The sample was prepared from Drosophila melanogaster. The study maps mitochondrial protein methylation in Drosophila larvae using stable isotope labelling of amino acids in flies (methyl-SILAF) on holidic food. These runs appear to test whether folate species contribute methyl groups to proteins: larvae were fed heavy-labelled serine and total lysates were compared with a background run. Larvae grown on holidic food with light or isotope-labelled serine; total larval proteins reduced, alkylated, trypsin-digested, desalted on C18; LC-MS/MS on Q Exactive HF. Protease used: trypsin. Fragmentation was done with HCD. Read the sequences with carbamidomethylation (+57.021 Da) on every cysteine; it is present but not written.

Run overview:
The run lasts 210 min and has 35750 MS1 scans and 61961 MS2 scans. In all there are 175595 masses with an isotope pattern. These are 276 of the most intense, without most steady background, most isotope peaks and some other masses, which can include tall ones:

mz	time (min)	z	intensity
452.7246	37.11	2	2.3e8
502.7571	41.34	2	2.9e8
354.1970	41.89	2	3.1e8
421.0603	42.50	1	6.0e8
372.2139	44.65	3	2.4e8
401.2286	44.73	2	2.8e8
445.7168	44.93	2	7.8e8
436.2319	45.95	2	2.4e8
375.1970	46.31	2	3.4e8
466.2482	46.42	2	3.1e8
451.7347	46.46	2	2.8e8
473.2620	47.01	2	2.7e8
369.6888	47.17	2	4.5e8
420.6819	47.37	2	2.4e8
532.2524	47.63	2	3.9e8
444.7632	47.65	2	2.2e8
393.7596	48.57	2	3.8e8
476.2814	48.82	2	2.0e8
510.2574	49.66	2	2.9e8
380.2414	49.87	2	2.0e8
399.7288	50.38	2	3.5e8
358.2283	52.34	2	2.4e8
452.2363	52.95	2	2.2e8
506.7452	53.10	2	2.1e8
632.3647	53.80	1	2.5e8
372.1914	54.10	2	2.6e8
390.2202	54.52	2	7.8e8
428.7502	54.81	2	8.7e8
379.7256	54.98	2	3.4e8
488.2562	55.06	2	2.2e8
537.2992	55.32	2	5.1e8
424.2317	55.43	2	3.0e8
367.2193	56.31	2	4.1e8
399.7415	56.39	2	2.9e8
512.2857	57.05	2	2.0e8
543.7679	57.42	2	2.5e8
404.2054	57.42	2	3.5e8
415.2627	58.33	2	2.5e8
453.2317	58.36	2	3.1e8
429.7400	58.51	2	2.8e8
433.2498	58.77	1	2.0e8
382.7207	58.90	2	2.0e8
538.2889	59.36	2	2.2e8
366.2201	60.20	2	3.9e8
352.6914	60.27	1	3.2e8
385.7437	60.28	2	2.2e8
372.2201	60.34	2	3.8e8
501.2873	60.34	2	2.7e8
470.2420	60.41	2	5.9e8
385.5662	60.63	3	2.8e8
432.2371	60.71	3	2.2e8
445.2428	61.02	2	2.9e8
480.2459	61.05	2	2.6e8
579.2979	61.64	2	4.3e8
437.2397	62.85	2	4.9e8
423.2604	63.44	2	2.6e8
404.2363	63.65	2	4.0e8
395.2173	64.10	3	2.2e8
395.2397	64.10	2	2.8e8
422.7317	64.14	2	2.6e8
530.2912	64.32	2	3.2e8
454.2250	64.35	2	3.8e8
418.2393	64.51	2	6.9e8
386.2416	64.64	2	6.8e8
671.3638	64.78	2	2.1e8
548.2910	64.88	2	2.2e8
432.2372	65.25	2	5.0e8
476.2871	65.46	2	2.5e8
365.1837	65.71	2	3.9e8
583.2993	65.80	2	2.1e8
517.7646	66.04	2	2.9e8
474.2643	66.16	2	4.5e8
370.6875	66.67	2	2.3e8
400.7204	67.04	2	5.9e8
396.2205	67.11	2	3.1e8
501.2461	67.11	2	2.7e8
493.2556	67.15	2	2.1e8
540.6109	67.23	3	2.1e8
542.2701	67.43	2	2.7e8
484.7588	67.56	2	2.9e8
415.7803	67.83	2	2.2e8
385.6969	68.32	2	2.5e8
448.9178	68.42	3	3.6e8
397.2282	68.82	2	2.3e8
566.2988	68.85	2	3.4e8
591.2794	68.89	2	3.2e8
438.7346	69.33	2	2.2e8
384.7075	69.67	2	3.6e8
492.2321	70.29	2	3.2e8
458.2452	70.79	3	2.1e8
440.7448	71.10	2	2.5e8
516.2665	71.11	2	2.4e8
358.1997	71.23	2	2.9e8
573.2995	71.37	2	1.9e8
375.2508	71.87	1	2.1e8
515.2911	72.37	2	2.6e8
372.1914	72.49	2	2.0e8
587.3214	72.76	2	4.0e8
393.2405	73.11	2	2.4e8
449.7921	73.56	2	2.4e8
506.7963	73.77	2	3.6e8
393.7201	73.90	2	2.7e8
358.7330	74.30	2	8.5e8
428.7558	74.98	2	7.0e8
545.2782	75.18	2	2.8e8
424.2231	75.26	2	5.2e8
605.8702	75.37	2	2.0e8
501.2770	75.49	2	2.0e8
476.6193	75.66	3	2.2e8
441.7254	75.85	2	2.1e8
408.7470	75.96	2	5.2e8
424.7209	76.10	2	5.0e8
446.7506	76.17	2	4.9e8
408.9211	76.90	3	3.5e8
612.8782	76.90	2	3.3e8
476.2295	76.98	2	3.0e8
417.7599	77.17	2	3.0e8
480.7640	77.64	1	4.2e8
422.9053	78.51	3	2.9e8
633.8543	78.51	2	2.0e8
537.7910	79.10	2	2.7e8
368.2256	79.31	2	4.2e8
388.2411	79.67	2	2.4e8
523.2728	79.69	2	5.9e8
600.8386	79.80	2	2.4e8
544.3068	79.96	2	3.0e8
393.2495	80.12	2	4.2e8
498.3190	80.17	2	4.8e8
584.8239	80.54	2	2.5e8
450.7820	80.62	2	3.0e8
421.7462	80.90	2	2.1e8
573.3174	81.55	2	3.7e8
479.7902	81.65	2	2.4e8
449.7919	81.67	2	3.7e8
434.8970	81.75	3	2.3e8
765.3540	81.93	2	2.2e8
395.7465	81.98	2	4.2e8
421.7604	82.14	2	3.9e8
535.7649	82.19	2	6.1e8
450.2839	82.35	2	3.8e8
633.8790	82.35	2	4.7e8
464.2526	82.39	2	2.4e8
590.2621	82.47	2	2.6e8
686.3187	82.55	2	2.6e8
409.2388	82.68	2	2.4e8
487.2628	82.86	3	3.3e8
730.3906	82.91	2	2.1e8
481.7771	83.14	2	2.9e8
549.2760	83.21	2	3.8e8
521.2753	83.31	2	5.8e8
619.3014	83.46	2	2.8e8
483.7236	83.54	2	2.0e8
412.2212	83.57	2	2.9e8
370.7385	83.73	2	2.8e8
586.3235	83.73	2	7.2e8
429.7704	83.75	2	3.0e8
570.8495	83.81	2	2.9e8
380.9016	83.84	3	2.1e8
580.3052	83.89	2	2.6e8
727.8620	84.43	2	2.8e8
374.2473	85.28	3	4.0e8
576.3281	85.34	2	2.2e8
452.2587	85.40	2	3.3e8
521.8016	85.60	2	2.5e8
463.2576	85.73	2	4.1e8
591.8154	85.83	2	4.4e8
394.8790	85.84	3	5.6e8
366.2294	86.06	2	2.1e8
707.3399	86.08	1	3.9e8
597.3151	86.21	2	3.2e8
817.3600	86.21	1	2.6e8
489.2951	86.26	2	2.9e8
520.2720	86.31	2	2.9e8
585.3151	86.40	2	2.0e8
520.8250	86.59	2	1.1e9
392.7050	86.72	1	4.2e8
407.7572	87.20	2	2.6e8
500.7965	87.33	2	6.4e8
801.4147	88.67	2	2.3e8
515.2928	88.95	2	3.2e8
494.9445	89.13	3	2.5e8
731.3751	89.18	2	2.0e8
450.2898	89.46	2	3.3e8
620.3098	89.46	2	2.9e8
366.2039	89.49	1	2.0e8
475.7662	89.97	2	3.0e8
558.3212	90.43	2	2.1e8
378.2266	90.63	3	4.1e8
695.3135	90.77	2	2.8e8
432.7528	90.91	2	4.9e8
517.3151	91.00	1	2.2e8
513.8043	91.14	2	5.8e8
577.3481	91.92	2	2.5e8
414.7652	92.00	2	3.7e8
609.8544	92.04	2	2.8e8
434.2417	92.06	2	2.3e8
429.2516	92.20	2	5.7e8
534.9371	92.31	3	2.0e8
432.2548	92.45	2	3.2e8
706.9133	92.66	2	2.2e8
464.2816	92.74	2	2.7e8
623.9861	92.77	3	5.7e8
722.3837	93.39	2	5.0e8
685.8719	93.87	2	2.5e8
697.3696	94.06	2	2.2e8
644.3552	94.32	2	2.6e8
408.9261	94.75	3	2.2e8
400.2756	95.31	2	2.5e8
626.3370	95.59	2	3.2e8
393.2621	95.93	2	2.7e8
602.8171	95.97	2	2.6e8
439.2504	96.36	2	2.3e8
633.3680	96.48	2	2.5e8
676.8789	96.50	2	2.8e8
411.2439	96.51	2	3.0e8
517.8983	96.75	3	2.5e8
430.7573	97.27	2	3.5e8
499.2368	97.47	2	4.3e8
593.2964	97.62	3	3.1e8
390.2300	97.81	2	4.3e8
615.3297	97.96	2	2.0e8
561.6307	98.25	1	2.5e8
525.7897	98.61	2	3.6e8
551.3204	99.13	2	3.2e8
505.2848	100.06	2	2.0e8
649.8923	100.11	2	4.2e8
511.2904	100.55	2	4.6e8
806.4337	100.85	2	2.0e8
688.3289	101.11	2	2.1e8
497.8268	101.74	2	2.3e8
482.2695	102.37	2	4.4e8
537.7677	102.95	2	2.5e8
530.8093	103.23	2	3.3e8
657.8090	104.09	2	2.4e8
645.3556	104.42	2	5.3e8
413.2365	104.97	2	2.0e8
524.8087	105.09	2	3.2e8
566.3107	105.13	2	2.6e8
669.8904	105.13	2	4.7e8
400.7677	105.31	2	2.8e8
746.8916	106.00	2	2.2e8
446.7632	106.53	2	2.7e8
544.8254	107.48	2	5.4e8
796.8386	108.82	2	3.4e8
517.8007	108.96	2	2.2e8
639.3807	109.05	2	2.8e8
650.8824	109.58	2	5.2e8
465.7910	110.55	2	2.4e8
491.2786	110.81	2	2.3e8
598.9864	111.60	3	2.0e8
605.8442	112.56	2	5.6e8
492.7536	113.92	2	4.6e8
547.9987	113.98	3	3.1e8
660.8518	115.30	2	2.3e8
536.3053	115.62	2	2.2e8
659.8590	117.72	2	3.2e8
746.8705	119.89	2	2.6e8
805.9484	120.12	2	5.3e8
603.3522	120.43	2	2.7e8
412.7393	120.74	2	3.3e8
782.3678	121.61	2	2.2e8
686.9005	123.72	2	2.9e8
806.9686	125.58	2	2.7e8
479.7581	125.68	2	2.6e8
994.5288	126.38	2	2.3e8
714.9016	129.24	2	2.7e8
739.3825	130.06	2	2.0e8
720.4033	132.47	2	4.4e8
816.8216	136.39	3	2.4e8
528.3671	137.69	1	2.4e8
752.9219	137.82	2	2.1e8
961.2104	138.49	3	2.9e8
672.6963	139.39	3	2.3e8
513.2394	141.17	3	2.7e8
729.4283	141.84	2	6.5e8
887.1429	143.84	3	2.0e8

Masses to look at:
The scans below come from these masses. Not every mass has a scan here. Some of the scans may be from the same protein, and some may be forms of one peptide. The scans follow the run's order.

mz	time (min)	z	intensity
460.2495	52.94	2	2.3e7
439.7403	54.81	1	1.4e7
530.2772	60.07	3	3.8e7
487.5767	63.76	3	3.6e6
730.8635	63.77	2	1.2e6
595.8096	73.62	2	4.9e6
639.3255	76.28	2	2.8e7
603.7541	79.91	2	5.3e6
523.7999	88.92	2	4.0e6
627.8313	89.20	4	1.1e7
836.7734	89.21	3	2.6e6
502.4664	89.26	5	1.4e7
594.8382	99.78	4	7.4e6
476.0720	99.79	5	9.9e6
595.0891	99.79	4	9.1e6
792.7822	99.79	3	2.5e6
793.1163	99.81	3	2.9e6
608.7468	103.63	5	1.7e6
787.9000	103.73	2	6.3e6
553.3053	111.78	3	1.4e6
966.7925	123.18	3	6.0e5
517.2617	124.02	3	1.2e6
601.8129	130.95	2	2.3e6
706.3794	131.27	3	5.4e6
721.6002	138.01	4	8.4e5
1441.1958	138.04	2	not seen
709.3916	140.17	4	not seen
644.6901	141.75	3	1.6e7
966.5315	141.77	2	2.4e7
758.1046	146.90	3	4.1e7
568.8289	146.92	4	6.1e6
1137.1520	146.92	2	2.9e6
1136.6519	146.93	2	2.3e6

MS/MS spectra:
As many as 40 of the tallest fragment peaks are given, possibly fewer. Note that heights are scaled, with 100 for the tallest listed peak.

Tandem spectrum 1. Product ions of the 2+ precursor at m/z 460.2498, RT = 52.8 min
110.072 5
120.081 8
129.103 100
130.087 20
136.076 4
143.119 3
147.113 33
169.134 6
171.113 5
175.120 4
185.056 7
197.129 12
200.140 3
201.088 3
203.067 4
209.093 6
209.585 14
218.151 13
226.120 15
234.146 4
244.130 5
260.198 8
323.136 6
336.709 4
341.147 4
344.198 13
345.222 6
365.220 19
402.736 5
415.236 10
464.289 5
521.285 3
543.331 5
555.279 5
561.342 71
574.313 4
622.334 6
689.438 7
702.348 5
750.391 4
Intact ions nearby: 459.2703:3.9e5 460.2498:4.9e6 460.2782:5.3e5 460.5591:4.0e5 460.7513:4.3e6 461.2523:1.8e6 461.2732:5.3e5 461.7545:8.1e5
Peaks accounted for: 147.113 -> y1+, 218.151 -> y2+, 365.220 -> y3+, 464.289 -> y4+, 561.342 -> y5+, 689.438 -> y6+, 345.222 -> y6++, 402.736 -> y7++, 555.279 -> b5+, 702.348 -> b6+, 129.103 -> y1-H2O+, 130.087 -> y1-NH3+, 200.140 -> y2-H2O+, 336.709 -> y6-NH3++, 341.147 -> b3-H2O+, 203.067 -> a2+, 169.134 -> int(PV-CO), 197.129 -> int(PV), 244.130 -> int(DK), 344.198 -> int(PVF), 415.236 -> int(PVFA), 120.081 -> Imm-F
Potential peptides:
1. DDKPVFAK | 99%
From: Delta(3,5)-Delta(2,4)-dienoyl-CoA isomerase, mitochondrial (Dmel\CG9577, Q9W5W8)

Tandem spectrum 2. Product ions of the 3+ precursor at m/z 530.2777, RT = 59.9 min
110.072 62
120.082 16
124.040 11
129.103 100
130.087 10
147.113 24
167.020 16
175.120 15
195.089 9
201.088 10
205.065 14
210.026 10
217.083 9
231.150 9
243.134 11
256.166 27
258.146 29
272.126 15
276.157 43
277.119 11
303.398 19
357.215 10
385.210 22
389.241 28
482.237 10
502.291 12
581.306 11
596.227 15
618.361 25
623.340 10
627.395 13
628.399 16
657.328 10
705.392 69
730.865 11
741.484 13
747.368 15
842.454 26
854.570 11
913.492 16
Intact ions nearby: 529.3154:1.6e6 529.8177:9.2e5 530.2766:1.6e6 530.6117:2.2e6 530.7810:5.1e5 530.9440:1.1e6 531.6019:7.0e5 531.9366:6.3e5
Peaks accounted for: 175.120 -> y1+, 618.361 -> y6+, 705.392 -> y7+, 842.454 -> y8+, 913.492 -> y9+, 657.328 -> y13++, 730.865 -> y14++, 747.368 -> b7+, 258.146 -> int(SGL), 272.126 -> int(EAA), 357.215 -> int(SGLV), 110.072 -> Imm-H, 120.082 -> Imm-F
Potential peptides:
1. KFEAAEAHSSGLVSR | 99%
From: Delta(3,5)-Delta(2,4)-dienoyl-CoA isomerase, mitochondrial (Dmel\CG9577, Q9W5W8)

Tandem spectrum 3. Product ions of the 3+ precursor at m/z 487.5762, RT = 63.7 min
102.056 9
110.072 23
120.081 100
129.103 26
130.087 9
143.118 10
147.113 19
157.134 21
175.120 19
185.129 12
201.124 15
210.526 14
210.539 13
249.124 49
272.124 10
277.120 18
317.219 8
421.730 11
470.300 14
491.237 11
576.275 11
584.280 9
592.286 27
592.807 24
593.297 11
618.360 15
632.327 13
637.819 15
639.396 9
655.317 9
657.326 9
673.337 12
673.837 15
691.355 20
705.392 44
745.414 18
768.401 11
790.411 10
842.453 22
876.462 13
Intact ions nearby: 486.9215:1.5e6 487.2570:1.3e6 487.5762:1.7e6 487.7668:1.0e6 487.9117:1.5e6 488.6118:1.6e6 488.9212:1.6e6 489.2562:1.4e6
Relative to scan 2, the neutral mass is about 128.10 Da lighter. The peaks in common include scan 2's y1+, y6+, y7+, y8+ and y13++.
Peaks accounted for: 175.120 -> y1+, 618.360 -> y6+, 705.392 -> y7+, 842.453 -> y8+, 421.730 -> y8++, 592.807 -> y12++, 657.326 -> y13++, 277.120 -> b2+, 249.124 -> a2+, 272.124 -> int(EAA), 102.056 -> Imm-E, 110.072 -> Imm-H, 120.081 -> Imm-F
Potential peptides:
1. FEAAEAHSSGLVSR | 90%
From: Delta(3,5)-Delta(2,4)-dienoyl-CoA isomerase, mitochondrial (Dmel\CG9577, Q9W5W8)

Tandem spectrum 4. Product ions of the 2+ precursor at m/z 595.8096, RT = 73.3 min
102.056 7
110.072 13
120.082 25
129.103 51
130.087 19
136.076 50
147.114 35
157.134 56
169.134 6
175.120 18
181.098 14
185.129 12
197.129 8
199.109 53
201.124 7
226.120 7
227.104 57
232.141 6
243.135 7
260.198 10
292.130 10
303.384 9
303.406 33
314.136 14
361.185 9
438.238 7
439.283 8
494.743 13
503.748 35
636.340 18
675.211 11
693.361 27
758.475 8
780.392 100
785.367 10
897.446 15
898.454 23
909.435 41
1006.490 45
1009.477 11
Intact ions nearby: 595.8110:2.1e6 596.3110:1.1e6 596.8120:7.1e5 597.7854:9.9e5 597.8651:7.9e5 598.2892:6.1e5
Peaks accounted for: 147.114 -> y1+, 438.238 -> y4+, 636.340 -> y6+, 693.361 -> y7+, 780.392 -> y8+, 909.435 -> y9+, 1006.490 -> y10+, 503.748 -> y10++, 185.129 -> b2+, 129.103 -> y1-H2O+, 130.087 -> y1-NH3+, 494.743 -> y10-H2O++, 157.134 -> a2+, 181.098 -> int(PT-H2O), 199.109 -> int(PT), 227.104 -> int(PE), 292.130 -> int(GSF), 314.136 -> int(PES), 102.056 -> Imm-E, 120.082 -> Imm-F
Potential peptides:
1. ALPESGPTGSFK | 99%
From: Delta(3,5)-Delta(2,4)-dienoyl-CoA isomerase, mitochondrial (Dmel\CG9577, Q9W5W8)

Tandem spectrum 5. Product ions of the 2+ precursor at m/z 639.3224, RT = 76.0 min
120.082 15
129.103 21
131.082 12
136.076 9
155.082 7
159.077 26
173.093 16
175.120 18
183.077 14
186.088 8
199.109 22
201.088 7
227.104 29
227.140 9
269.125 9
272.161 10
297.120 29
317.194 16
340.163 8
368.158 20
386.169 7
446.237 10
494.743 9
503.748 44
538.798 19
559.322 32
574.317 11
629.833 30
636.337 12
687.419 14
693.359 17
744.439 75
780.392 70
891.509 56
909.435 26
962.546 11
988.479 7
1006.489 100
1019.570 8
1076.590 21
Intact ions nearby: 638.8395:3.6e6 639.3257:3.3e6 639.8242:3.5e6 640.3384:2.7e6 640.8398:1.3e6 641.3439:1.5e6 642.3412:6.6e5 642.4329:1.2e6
Compared with scan 4, this peptide measures about 87.03 Da heavier. The peaks in common include scan 4's y6+, y7+, y8+, y9+, y10+ and y10++. Shifted by that mass: that scan's b2+ to 272.161 (b3+ here).
Peaks accounted for: 636.337 -> y6+, 693.359 -> y7+, 780.392 -> y8+, 909.435 -> y9+, 1006.489 -> y10+, 503.748 -> y10++, 159.077 -> b2+, 272.161 -> b3+, 129.103 -> y1-H2O+, 988.479 -> y10-H2O+, 494.743 -> y10-H2O++, 131.082 -> a2+, 120.082 -> Imm-F
Potential peptides:
1. SALPESGPTGSFK | 99%
From: Delta(3,5)-Delta(2,4)-dienoyl-CoA isomerase, mitochondrial (Dmel\CG9577, Q9W5W8)

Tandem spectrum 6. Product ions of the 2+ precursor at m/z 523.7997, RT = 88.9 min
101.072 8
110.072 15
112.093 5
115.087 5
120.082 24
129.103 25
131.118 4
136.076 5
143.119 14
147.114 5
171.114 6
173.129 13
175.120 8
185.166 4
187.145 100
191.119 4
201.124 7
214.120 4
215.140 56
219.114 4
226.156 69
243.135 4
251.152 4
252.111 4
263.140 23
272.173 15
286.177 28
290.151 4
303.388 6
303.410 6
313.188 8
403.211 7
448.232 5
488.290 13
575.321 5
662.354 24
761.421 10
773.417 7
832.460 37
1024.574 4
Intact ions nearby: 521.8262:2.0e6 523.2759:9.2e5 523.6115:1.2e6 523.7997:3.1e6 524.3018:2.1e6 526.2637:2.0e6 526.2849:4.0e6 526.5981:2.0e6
Peaks accounted for: 263.140 -> y2+, 488.290 -> y4+, 575.321 -> y5+, 662.354 -> y6+, 761.421 -> y7+, 832.460 -> y8+, 215.140 -> b2+, 286.177 -> b3+, 187.145 -> a2+, 143.119 -> int(AV-CO), 171.114 -> int(AV), 226.156 -> int(PK), 313.188 -> int(SPK), 120.082 -> Imm-F
Potential peptides:
1. TLAVSSPKPF | 99%
From: Delta(3,5)-Delta(2,4)-dienoyl-CoA isomerase, mitochondrial (Dmel\CG9577, Q9W5W8)

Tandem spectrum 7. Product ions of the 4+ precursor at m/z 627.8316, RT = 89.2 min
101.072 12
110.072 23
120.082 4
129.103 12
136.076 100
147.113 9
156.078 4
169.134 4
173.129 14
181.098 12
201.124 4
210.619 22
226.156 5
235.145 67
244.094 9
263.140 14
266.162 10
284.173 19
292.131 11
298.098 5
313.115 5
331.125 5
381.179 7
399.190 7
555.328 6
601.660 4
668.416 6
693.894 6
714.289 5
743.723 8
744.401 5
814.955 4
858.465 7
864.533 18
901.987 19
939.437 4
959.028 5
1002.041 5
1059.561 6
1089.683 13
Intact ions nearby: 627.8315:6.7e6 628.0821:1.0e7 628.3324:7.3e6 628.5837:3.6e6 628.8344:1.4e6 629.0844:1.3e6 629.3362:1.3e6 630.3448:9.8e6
Peaks accounted for: 147.113 -> y1+, 284.173 -> y2+, 555.328 -> y5+, 668.416 -> y6+, 864.533 -> y8+, 1089.683 -> y10+, 693.894 -> y12++, 814.955 -> y14++, 858.465 -> y15++, 901.987 -> y16++, 601.660 -> y16+++, 1002.041 -> y18++, 1059.561 -> y19++, 263.140 -> b2+, 129.103 -> y1-H2O+, 266.162 -> y2-H2O+, 235.145 -> a2+, 173.129 -> int(SI-CO), 201.124 -> int(SI), 226.156 -> int(PK), 244.094 -> int(QD), 292.131 -> int(YQ), 298.098 -> int(HC), 313.115 -> int(QDS-H2O), 331.125 -> int(QDS), 101.072 -> Imm-Q, 110.072 -> Imm-H, 136.076 -> Imm-Y
Potential peptides:
1. VYQDSISSLEHCPKPVITAVHK | 99%
From: Delta(3,5)-Delta(2,4)-dienoyl-CoA isomerase, mitochondrial (Dmel\CG9577, Q9W5W8)

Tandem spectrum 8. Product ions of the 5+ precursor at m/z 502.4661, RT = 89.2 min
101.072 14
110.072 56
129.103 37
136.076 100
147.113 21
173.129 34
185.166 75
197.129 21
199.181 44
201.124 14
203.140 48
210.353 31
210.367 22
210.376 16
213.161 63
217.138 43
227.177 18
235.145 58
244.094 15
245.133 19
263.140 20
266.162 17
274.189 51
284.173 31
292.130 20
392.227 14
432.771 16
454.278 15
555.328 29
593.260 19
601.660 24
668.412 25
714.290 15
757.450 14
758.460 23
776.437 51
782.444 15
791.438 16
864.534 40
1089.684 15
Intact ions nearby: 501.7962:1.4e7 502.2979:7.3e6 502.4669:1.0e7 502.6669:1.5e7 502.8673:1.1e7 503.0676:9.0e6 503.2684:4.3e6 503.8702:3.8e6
Same neutral mass as scan 7, at another charge and at about the same time. Recurring here: that scan's b2+, y1+, y2+, y5+, y6+, y8+, y10+ and y16+++.
Peaks accounted for: 147.113 -> y1+, 284.173 -> y2+, 454.278 -> y4+, 555.328 -> y5+, 668.412 -> y6+, 864.534 -> y8+, 432.771 -> y8++, 1089.684 -> y10+, 601.660 -> y16+++, 263.140 -> b2+, 593.260 -> b5+, 129.103 -> y1-H2O+, 266.162 -> y2-H2O+, 245.133 -> b2-H2O+, 235.145 -> a2+, 101.072 -> Imm-Q, 110.072 -> Imm-H, 136.076 -> Imm-Y
Potential peptides:
1. VYQDSISSLEHCPKPVITAVHK | 90%
From: Delta(3,5)-Delta(2,4)-dienoyl-CoA isomerase, mitochondrial (Dmel\CG9577, Q9W5W8)

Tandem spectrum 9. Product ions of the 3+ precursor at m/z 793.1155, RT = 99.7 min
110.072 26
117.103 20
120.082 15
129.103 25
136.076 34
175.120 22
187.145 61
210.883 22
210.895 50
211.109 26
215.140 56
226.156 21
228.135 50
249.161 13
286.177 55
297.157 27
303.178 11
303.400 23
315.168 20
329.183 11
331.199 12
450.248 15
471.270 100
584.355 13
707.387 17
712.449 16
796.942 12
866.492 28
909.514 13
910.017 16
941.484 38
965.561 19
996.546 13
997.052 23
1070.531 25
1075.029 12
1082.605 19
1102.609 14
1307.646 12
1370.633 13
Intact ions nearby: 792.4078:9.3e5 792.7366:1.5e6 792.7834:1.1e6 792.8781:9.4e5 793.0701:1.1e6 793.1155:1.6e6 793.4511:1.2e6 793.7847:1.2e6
Peaks accounted for: 331.199 -> y3+, 866.492 -> y7+, 965.561 -> y8+, 1102.609 -> y9+, 796.942 -> y13++, 909.514 -> y15++, 996.546 -> y17++, 215.140 -> b2+, 286.177 -> b3+, 129.103 -> y1-H2O+, 187.145 -> a2+, 110.072 -> Imm-H, 120.082 -> Imm-F, 910.017 -> y15++ isotope, 997.052 -> y17++ isotope
Potential peptides:
1. TLAVSSPKPFVFHVELHRPSK selected as M+1 | 90%
From: Delta(3,5)-Delta(2,4)-dienoyl-CoA isomerase, mitochondrial (Dmel\CG9577, Q9W5W8)

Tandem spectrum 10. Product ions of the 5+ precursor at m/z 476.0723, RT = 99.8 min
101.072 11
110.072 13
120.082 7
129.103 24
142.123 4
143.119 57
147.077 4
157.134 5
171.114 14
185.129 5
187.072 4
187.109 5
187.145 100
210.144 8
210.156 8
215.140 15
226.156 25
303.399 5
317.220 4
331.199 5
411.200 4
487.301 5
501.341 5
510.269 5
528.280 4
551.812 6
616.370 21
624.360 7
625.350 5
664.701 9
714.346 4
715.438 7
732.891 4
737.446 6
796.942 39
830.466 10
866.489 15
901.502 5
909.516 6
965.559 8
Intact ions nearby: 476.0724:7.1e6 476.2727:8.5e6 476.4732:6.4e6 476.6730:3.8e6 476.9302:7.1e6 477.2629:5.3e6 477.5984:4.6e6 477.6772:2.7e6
Peaks accounted for: 331.199 -> y3+, 487.301 -> y4+, 624.360 -> y5+, 737.446 -> y6+, 866.489 -> y7+, 965.559 -> y8+, 551.812 -> y9++, 625.350 -> y10++, 796.942 -> y13++, 909.516 -> y15++, 664.701 -> y17+++, 215.140 -> b2+, 129.103 -> y1-H2O+, 187.145 -> a2+, 143.119 -> int(AV-CO), 157.134 -> int(LA-CO), 171.114 -> int(AV), 185.129 -> int(LA), 187.109 -> int(VS), 226.156 -> int(PK), 110.072 -> Imm-H, 120.082 -> Imm-F
Potential peptides:
1. TLAVSSPKPFVFHVELHRPSK | 99%
From: Delta(3,5)-Delta(2,4)-dienoyl-CoA isomerase, mitochondrial (Dmel\CG9577, Q9W5W8)
Apparently also in the isolation window: QAGATVADVDALVAK, 3+, precursor 476.93. Ions: 317.220 -> y3+, 501.341 -> y5+, 528.280 -> b6+, 616.370 -> y6+, 714.346 -> b8+, 715.438 -> y7+, 830.466 -> y8+, 901.502 -> y9+

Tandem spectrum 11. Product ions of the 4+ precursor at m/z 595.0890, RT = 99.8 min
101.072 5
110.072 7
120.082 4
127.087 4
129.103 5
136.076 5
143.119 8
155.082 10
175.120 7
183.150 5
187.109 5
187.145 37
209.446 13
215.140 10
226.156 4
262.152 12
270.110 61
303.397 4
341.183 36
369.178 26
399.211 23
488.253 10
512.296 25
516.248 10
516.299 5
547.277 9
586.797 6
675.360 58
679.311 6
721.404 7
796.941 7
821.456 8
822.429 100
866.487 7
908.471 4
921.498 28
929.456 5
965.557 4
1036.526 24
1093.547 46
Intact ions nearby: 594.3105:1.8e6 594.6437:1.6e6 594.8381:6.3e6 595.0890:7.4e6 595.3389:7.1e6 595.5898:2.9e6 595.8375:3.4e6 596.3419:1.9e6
Peaks accounted for: 866.487 -> y7+, 965.557 -> y8+, 796.941 -> y13++, 721.404 -> y19+++, 215.140 -> b2+, 129.103 -> y1-H2O+, 187.145 -> a2+, 110.072 -> Imm-H, 120.082 -> Imm-F
Potential peptides:
1. TLAVSSPKPFVFHVELHRPSK selected as M+1 | 60%
From: Delta(3,5)-Delta(2,4)-dienoyl-CoA isomerase, mitochondrial (Dmel\CG9577, Q9W5W8), if the peptide is right

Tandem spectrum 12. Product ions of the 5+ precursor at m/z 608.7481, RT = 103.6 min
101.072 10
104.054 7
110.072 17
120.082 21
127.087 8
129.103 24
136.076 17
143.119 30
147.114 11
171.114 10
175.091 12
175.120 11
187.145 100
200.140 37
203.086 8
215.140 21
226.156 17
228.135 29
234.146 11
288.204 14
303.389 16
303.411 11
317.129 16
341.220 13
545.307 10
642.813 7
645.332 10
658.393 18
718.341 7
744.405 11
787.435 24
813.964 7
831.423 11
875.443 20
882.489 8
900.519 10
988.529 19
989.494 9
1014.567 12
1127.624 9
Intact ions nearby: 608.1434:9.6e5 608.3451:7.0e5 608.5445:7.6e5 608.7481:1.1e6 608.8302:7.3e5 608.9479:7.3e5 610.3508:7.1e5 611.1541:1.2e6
Peaks accounted for: 147.114 -> y1+, 234.146 -> y2+, 215.140 -> b2+, 1127.624 -> b11+, 129.103 -> y1-H2O+, 1014.567 -> b18-H2O++, 187.145 -> a2+, 645.332 -> int(PSKFNA), 110.072 -> Imm-H, 120.082 -> Imm-F
Potential peptides:
1. TLAVSSPKPFVFHVELHRPSKFNAISK selected as M+3 | 30%
2. TLAVSSPKPFVFHVELHRPSKFN(+0.98)AISK selected as M+2 | 30%
A deamidated peptide is hard to tell from a heavier isotope of the unmodified one.
From: Delta(3,5)-Delta(2,4)-dienoyl-CoA isomerase, mitochondrial (Dmel\CG9577, Q9W5W8), if the peptide is right

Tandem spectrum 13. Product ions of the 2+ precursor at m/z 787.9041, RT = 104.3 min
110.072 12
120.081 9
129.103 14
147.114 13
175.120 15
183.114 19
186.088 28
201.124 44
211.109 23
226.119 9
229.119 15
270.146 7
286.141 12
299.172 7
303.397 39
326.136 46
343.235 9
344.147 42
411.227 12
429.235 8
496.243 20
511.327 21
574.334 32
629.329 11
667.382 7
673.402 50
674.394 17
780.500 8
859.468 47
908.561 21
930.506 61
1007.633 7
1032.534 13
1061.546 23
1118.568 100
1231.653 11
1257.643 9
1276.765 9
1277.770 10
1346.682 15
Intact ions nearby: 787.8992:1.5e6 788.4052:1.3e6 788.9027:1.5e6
Peaks accounted for: 175.120 -> y1+, 574.334 -> y5+, 673.402 -> y6+, 859.468 -> y8+, 930.506 -> y9+, 1061.546 -> y10+, 1118.568 -> y11+, 1231.653 -> y12+, 1346.682 -> y13+, 229.119 -> b2+, 344.147 -> b3+, 211.109 -> b2-H2O+, 326.136 -> b3-H2O+, 496.243 -> b5-H2O+, 201.124 -> a2+, 286.141 -> int(DIG)
Potential peptides:
1. EVDIGMAADVGTLQR | 90%
From: Delta(3,5)-Delta(2,4)-dienoyl-CoA isomerase, mitochondrial (Dmel\CG9577, Q9W5W8)

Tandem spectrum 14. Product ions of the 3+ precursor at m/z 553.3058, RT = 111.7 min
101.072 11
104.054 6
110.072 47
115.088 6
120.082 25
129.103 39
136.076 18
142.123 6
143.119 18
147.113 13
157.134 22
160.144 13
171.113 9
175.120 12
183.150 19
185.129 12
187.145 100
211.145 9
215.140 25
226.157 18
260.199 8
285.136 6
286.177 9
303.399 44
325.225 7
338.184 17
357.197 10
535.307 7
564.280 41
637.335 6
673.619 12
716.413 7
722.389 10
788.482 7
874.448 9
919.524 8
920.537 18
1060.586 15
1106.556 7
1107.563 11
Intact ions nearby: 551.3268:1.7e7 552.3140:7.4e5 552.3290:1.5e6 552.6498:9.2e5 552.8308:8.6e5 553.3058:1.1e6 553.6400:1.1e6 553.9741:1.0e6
Compared with scan 6, the neutral mass is about 611.31 Da heavier. Recurring here: that scan's b2+ and b3+. Shifted by that mass: that scan's y2+ to 874.448 (y7+ here).
Peaks accounted for: 874.448 -> y7+, 637.335 -> y11++, 722.389 -> y13++, 215.140 -> b2+, 286.177 -> b3+, 187.145 -> a2+, 716.413 -> int(PKPFVF), 110.072 -> Imm-H, 120.082 -> Imm-F
Potential peptides:
1. TLAVSSPKPFVFHVE | 60%
From: Delta(3,5)-Delta(2,4)-dienoyl-CoA isomerase, mitochondrial (Dmel\CG9577, Q9W5W8), if the peptide is right

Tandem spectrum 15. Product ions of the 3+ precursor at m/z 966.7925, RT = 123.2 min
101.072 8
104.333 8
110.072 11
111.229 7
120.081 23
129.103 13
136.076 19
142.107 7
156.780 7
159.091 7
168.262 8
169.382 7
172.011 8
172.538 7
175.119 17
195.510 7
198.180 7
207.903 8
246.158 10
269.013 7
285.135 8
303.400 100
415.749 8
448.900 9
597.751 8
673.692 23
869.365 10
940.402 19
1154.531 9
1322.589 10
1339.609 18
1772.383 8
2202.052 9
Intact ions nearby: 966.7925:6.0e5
Peaks accounted for: 175.119 -> y1+, 246.158 -> y2+, 869.365 -> y7+, 940.402 -> y8+, 1154.531 -> y10+, 1339.609 -> y12+, 285.135 -> b2+, 1322.589 -> y12-NH3+, 101.072 -> Imm-Q, 110.072 -> Imm-H, 120.081 -> Imm-F, 136.076 -> Imm-Y
Potential peptides:
1. HFTAGIDLNDM(+15.99)INVGQTLAETDDYAR selected as M+2 | 85%
From: Delta(3,5)-Delta(2,4)-dienoyl-CoA isomerase, mitochondrial (Dmel\CG9577, Q9W5W8)

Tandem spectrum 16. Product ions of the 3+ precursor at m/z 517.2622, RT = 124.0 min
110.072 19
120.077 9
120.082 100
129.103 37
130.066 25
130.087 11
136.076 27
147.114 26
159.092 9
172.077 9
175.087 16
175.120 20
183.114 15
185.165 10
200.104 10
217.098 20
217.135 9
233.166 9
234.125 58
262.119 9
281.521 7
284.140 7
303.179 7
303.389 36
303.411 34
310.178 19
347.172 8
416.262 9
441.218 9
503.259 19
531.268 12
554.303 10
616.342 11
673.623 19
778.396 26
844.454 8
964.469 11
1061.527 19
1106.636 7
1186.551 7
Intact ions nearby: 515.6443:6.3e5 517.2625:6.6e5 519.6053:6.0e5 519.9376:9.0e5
Peaks accounted for: 147.114 -> y1+, 310.178 -> y2+, 441.218 -> y3+, 554.303 -> y4+, 778.396 -> y6+, 964.469 -> y7+, 1061.527 -> y8+, 531.268 -> y8++, 262.119 -> b2+, 129.103 -> y1-H2O+, 130.087 -> y1-NH3+, 234.125 -> a2+, 284.140 -> int(PW), 110.072 -> Imm-H, 120.082 -> Imm-F, 136.076 -> Imm-Y, 159.092 -> Imm-W
Potential peptides:
1. NFLNPWSHIMYK | 99%
From: IP20606p (CG33228-RA, B3DNG1)

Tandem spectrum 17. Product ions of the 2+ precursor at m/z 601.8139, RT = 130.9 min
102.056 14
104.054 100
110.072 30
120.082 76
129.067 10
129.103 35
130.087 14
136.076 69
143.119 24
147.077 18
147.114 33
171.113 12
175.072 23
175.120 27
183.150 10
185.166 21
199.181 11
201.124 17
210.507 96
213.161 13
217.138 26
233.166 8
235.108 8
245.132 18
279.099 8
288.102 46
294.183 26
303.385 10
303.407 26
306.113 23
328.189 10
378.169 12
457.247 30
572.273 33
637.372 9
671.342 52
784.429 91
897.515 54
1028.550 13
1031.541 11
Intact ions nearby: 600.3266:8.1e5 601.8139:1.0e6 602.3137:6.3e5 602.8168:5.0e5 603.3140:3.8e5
Peaks accounted for: 147.114 -> y1+, 294.183 -> y2+, 457.247 -> y3+, 572.273 -> y4+, 671.342 -> y5+, 784.429 -> y6+, 897.515 -> y7+, 1028.550 -> y8+, 175.072 -> b2+, 306.113 -> b3+, 129.103 -> y1-H2O+, 130.087 -> y1-NH3+, 288.102 -> b3-H2O+, 147.077 -> a2+, 185.166 -> int(LV-CO), 213.161 -> int(LV), 217.138 -> int(ML-CO), 245.132 -> int(ML), 279.099 -> int(DY), 328.189 -> int(LVD), 378.169 -> int(VDY), 104.054 -> Imm-M, 120.082 -> Imm-F, 136.076 -> Imm-Y
Potential peptides:
1. SSMLLVDYFK | 99%
From: IP20606p (CG33228-RA, B3DNG1)

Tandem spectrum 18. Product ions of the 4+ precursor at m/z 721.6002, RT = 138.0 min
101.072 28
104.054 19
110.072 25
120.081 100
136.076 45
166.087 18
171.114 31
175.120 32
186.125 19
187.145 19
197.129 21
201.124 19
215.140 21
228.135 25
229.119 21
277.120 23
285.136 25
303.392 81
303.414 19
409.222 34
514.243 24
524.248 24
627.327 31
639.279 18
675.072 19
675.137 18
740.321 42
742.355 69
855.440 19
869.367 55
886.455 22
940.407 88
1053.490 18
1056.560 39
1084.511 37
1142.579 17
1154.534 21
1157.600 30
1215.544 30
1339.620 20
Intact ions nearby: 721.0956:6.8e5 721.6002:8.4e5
Peaks accounted for: 175.120 -> y1+, 409.222 -> y3+, 524.248 -> y4+, 639.279 -> y5+, 740.321 -> y6+, 869.367 -> y7+, 940.407 -> y8+, 1053.490 -> y9+, 1154.534 -> y10+, 1339.620 -> y12+, 285.136 -> b2+, 514.243 -> b5+, 627.327 -> b6+, 742.355 -> b7+, 855.440 -> b8+, 1084.511 -> b10+, 1215.544 -> b11+, 171.114 -> int(GI), 187.145 -> int(TL-CO), 197.129 -> int(TL-H2O), 201.124 -> int(ID-CO), 215.140 -> int(TL), 228.135 -> int(LN), 229.119 -> int(ID), 101.072 -> Imm-Q, 104.054 -> Imm-M, 110.072 -> Imm-H, 120.081 -> Imm-F, 136.076 -> Imm-Y
Potential peptides:
1. HFTAGIDLNDMINVGQTLAETDDYAR selected as M+3 | 98%
From: Delta(3,5)-Delta(2,4)-dienoyl-CoA isomerase, mitochondrial (Dmel\CG9577, Q9W5W8)

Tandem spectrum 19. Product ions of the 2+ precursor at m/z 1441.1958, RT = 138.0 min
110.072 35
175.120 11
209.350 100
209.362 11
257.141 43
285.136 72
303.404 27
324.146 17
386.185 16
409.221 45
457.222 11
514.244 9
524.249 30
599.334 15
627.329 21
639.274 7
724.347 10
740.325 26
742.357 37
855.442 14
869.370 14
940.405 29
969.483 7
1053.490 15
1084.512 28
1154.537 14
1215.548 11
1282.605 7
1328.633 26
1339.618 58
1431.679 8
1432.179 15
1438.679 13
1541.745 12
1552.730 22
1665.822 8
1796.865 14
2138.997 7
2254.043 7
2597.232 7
Peaks accounted for: 175.120 -> y1+, 409.221 -> y3+, 524.249 -> y4+, 639.274 -> y5+, 740.325 -> y6+, 869.370 -> y7+, 940.405 -> y8+, 1053.490 -> y9+, 1154.537 -> y10+, 1282.605 -> y11+, 1339.618 -> y12+, 1438.679 -> y13+, 1552.730 -> y14+, 1665.822 -> y15+, 1796.865 -> y16+, 2138.997 -> y19+, 2254.043 -> y20+, 285.136 -> b2+, 386.185 -> b3+, 457.222 -> b4+, 514.244 -> b5+, 627.329 -> b6+, 742.357 -> b7+, 855.442 -> b8+, 969.483 -> b9+, 1084.512 -> b10+, 1215.548 -> b11+, 1328.633 -> b12+, 1541.745 -> b14+, 724.347 -> b7-H2O+, 257.141 -> a2+, 599.334 -> a6+, 1431.679 -> parent-H2O++, 1432.179 -> parent-NH3++, 110.072 -> Imm-H
Potential peptides:
1. HFTAGIDLNDMINVGQTLAETDDYAR selected as M+1 | 90%
From: Delta(3,5)-Delta(2,4)-dienoyl-CoA isomerase, mitochondrial (Dmel\CG9577, Q9W5W8)

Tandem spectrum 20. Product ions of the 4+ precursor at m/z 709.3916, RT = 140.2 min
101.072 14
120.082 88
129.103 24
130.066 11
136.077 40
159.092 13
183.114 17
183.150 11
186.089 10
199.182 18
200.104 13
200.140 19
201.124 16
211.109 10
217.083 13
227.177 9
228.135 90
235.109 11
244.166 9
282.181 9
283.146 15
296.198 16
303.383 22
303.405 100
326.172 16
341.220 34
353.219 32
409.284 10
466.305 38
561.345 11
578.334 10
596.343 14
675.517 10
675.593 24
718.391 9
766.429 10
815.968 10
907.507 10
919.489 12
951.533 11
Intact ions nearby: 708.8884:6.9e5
Peaks accounted for: 183.114 -> y3++, 561.345 -> y5+, 919.489 -> y8+, 766.429 -> y14++, 815.968 -> y15++, 228.135 -> b2+, 341.220 -> b3+, 129.103 -> y1-H2O+, 201.124 -> y2-NH3+, 211.109 -> b2-NH3+, 200.140 -> a2+, 101.072 -> Imm-Q, 120.082 -> Imm-F
Potential peptides:
1. LNLLSEDFAQAVAAQLTKDDKPVFAK selected as M+2 | 90%
From: Delta(3,5)-Delta(2,4)-dienoyl-CoA isomerase, mitochondrial (Dmel\CG9577, Q9W5W8)

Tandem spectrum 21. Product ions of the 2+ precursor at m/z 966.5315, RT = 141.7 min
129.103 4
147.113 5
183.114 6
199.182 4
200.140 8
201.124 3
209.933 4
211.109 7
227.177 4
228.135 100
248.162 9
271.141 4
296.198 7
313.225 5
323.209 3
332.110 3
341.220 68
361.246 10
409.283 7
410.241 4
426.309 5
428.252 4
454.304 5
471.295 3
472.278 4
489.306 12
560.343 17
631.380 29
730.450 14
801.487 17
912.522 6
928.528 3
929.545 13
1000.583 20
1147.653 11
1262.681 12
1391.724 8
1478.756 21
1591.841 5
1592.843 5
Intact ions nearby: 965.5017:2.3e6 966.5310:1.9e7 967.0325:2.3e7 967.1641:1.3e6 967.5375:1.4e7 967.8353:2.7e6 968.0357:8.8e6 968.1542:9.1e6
Peaks accounted for: 147.113 -> y1+, 248.162 -> y2+, 361.246 -> y3+, 489.306 -> y4+, 560.343 -> y5+, 631.380 -> y6+, 730.450 -> y7+, 801.487 -> y8+, 929.545 -> y9+, 1000.583 -> y10+, 1147.653 -> y11+, 1262.681 -> y12+, 1391.724 -> y13+, 1478.756 -> y14+, 1591.841 -> y15+, 228.135 -> b2+, 341.220 -> b3+, 454.304 -> b4+, 129.103 -> y1-H2O+, 471.295 -> y4-H2O+, 472.278 -> y4-NH3+, 912.522 -> y9-NH3+, 211.109 -> b2-NH3+, 323.209 -> b3-H2O+, 200.140 -> a2+, 313.225 -> a3+, 426.309 -> a4+, 183.114 -> int(LS-H2O), 199.182 -> int(LL-CO), 201.124 -> int(LS), 227.177 -> int(LL), 271.141 -> int(AQA), 332.110 -> int(SED), 428.252 -> int(NLLS), 1592.843 -> y15+ isotope
Potential peptides:
1. LNLLSEDFAQAVAAQLTK | 99%
From: Delta(3,5)-Delta(2,4)-dienoyl-CoA isomerase, mitochondrial (Dmel\CG9577, Q9W5W8)

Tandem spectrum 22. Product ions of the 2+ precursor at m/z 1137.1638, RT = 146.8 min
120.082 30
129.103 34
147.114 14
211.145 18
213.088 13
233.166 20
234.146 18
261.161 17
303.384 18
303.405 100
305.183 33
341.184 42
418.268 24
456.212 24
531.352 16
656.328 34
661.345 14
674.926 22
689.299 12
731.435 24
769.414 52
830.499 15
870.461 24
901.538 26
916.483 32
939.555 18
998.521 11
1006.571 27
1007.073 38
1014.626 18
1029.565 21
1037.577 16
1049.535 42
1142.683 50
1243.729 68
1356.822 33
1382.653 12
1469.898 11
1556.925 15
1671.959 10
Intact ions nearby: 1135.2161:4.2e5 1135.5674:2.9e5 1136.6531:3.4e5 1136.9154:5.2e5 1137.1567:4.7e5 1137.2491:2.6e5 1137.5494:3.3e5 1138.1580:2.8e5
Peaks accounted for: 147.114 -> y1+, 234.146 -> y2+, 305.183 -> y3+, 418.268 -> y4+, 531.352 -> y5+, 731.435 -> y7+, 830.499 -> y8+, 901.538 -> y9+, 1014.626 -> y10+, 1142.683 -> y12+, 1243.729 -> y13+, 1356.822 -> y14+, 1469.898 -> y15+, 1556.925 -> y16+, 1671.959 -> y17+, 1006.571 -> y20++, 261.161 -> b2+, 916.483 -> b8+, 1029.565 -> b9+, 129.103 -> y1-H2O+, 233.166 -> a2+, 213.088 -> int(PD), 341.184 -> int(PDK), 456.212 -> int(PDKD), 656.328 -> int(PDKDSL), 120.082 -> Imm-F, 1007.073 -> y20++ isotope
Potential peptides:
1. LFPDKDSLLTGALAVAELIASK selected as M+1 | 90%
From: Delta(3,5)-Delta(2,4)-dienoyl-CoA isomerase, mitochondrial (Dmel\CG9577, Q9W5W8)

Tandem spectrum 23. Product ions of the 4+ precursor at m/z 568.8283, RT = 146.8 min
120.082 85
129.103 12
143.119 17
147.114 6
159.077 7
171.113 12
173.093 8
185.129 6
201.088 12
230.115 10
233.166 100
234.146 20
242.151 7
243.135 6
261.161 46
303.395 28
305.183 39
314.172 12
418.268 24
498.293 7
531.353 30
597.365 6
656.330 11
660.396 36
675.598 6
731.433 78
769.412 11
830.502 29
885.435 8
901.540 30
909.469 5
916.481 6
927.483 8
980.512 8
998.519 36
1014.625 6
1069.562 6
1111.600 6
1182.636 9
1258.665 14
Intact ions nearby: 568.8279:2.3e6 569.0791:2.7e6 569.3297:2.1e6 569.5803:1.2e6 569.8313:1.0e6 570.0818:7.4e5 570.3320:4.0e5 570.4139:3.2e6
Peaks accounted for: 147.114 -> y1+, 234.146 -> y2+, 305.183 -> y3+, 418.268 -> y4+, 531.353 -> y5+, 660.396 -> y6+, 731.433 -> y7+, 830.502 -> y8+, 901.540 -> y9+, 1014.625 -> y10+, 261.161 -> b2+, 916.481 -> b8+, 1258.665 -> b12+, 129.103 -> y1-H2O+, 233.166 -> a2+, 143.119 -> int(AV-CO), 159.077 -> int(TG), 171.113 -> int(AV), 173.093 -> int(AE-CO), 185.129 -> int(AL), 201.088 -> int(AE), 230.115 -> int(TGA), 242.151 -> int(GAL), 243.135 -> int(EL), 314.172 -> int(AEL), 656.330 -> int(PDKDSL), 120.082 -> Imm-F
Potential peptides:
1. LFPDKDSLLTGALAVAELIASK | 99%
From: Delta(3,5)-Delta(2,4)-dienoyl-CoA isomerase, mitochondrial (Dmel\CG9577, Q9W5W8)

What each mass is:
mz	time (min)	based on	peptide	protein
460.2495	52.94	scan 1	DDKPVFAK	Delta(3,5)-Delta(2,4)-dienoyl-CoA isomerase, mitochondrial (Q9W5W8)
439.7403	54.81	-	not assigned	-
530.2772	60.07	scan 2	KFEAAEAHSSGLVSR	Delta(3,5)-Delta(2,4)-dienoyl-CoA isomerase, mitochondrial (Q9W5W8)
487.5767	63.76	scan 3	FEAAEAHSSGLVSR	Delta(3,5)-Delta(2,4)-dienoyl-CoA isomerase, mitochondrial (Q9W5W8)
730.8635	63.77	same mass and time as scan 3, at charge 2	FEAAEAHSSGLVSR	Delta(3,5)-Delta(2,4)-dienoyl-CoA isomerase, mitochondrial (Q9W5W8)
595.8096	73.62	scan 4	ALPESGPTGSFK	Delta(3,5)-Delta(2,4)-dienoyl-CoA isomerase, mitochondrial (Q9W5W8)
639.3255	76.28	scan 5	SALPESGPTGSFK	Delta(3,5)-Delta(2,4)-dienoyl-CoA isomerase, mitochondrial (Q9W5W8)
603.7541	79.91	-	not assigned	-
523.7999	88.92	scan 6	TLAVSSPKPF	Delta(3,5)-Delta(2,4)-dienoyl-CoA isomerase, mitochondrial (Q9W5W8)
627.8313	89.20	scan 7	VYQDSISSLEHCPKPVITAVHK	Delta(3,5)-Delta(2,4)-dienoyl-CoA isomerase, mitochondrial (Q9W5W8)
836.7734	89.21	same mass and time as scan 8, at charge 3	VYQDSISSLEHCPKPVITAVHK	Delta(3,5)-Delta(2,4)-dienoyl-CoA isomerase, mitochondrial (Q9W5W8)
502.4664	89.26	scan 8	VYQDSISSLEHCPKPVITAVHK	Delta(3,5)-Delta(2,4)-dienoyl-CoA isomerase, mitochondrial (Q9W5W8)
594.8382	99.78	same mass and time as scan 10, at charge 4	TLAVSSPKPFVFHVELHRPSK	Delta(3,5)-Delta(2,4)-dienoyl-CoA isomerase, mitochondrial (Q9W5W8)
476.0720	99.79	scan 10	TLAVSSPKPFVFHVELHRPSK	Delta(3,5)-Delta(2,4)-dienoyl-CoA isomerase, mitochondrial (Q9W5W8)
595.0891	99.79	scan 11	TLAVSSPKPFVFHVELHRPSK selected as M+1 (uncertain)	Delta(3,5)-Delta(2,4)-dienoyl-CoA isomerase, mitochondrial (Q9W5W8), if the peptide is right
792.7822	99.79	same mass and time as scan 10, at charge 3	TLAVSSPKPFVFHVELHRPSK	Delta(3,5)-Delta(2,4)-dienoyl-CoA isomerase, mitochondrial (Q9W5W8)
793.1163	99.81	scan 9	TLAVSSPKPFVFHVELHRPSK selected as M+1	Delta(3,5)-Delta(2,4)-dienoyl-CoA isomerase, mitochondrial (Q9W5W8)
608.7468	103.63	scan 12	TLAVSSPKPFVFHVELHRPSKFNAISK selected as M+3 (only a guess)	Delta(3,5)-Delta(2,4)-dienoyl-CoA isomerase, mitochondrial (Q9W5W8), if the peptide is right
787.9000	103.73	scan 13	EVDIGMAADVGTLQR	Delta(3,5)-Delta(2,4)-dienoyl-CoA isomerase, mitochondrial (Q9W5W8)
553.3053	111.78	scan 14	TLAVSSPKPFVFHVE (uncertain)	Delta(3,5)-Delta(2,4)-dienoyl-CoA isomerase, mitochondrial (Q9W5W8), if the peptide is right
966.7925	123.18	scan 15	HFTAGIDLNDM(+15.99)INVGQTLAETDDYAR selected as M+2	Delta(3,5)-Delta(2,4)-dienoyl-CoA isomerase, mitochondrial (Q9W5W8)
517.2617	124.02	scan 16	NFLNPWSHIMYK	IP20606p (B3DNG1)
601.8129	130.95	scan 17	SSMLLVDYFK	IP20606p (B3DNG1)
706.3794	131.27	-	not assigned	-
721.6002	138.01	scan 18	HFTAGIDLNDMINVGQTLAETDDYAR selected as M+3	Delta(3,5)-Delta(2,4)-dienoyl-CoA isomerase, mitochondrial (Q9W5W8)
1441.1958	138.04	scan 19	HFTAGIDLNDMINVGQTLAETDDYAR selected as M+1	Delta(3,5)-Delta(2,4)-dienoyl-CoA isomerase, mitochondrial (Q9W5W8)
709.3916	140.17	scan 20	LNLLSEDFAQAVAAQLTKDDKPVFAK selected as M+2	Delta(3,5)-Delta(2,4)-dienoyl-CoA isomerase, mitochondrial (Q9W5W8)
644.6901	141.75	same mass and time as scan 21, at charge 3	LNLLSEDFAQAVAAQLTK	Delta(3,5)-Delta(2,4)-dienoyl-CoA isomerase, mitochondrial (Q9W5W8)
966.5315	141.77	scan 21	LNLLSEDFAQAVAAQLTK	Delta(3,5)-Delta(2,4)-dienoyl-CoA isomerase, mitochondrial (Q9W5W8)
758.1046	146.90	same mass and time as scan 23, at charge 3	LFPDKDSLLTGALAVAELIASK	Delta(3,5)-Delta(2,4)-dienoyl-CoA isomerase, mitochondrial (Q9W5W8)
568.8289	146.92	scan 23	LFPDKDSLLTGALAVAELIASK	Delta(3,5)-Delta(2,4)-dienoyl-CoA isomerase, mitochondrial (Q9W5W8)
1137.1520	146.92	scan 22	LFPDKDSLLTGALAVAELIASK selected as M+1	Delta(3,5)-Delta(2,4)-dienoyl-CoA isomerase, mitochondrial (Q9W5W8)
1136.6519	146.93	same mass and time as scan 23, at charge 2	LFPDKDSLLTGALAVAELIASK	Delta(3,5)-Delta(2,4)-dienoyl-CoA isomerase, mitochondrial (Q9W5W8)

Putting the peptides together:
- Scans 1, 2, 3, 4, 5, 6, 7, 8, 9, 10, 13, 15, 18, 19, 20, 21, 22 and 23: 13 peptides of Delta(3,5)-Delta(2,4)-dienoyl-CoA isomerase, mitochondrial (Dmel\CG9577, Q9W5W8). These scans cover residues 29-62, 98-123, 134-155, 183-197, 217-253 and 286-311 of its 312 residues. Scans 11, 12 and 14 may belong here too.
- Scans 16 and 17: 2 peptides of IP20606p (CG33228-RA, B3DNG1). These scans cover residues 178-189 and 194-203 of its 218 residues.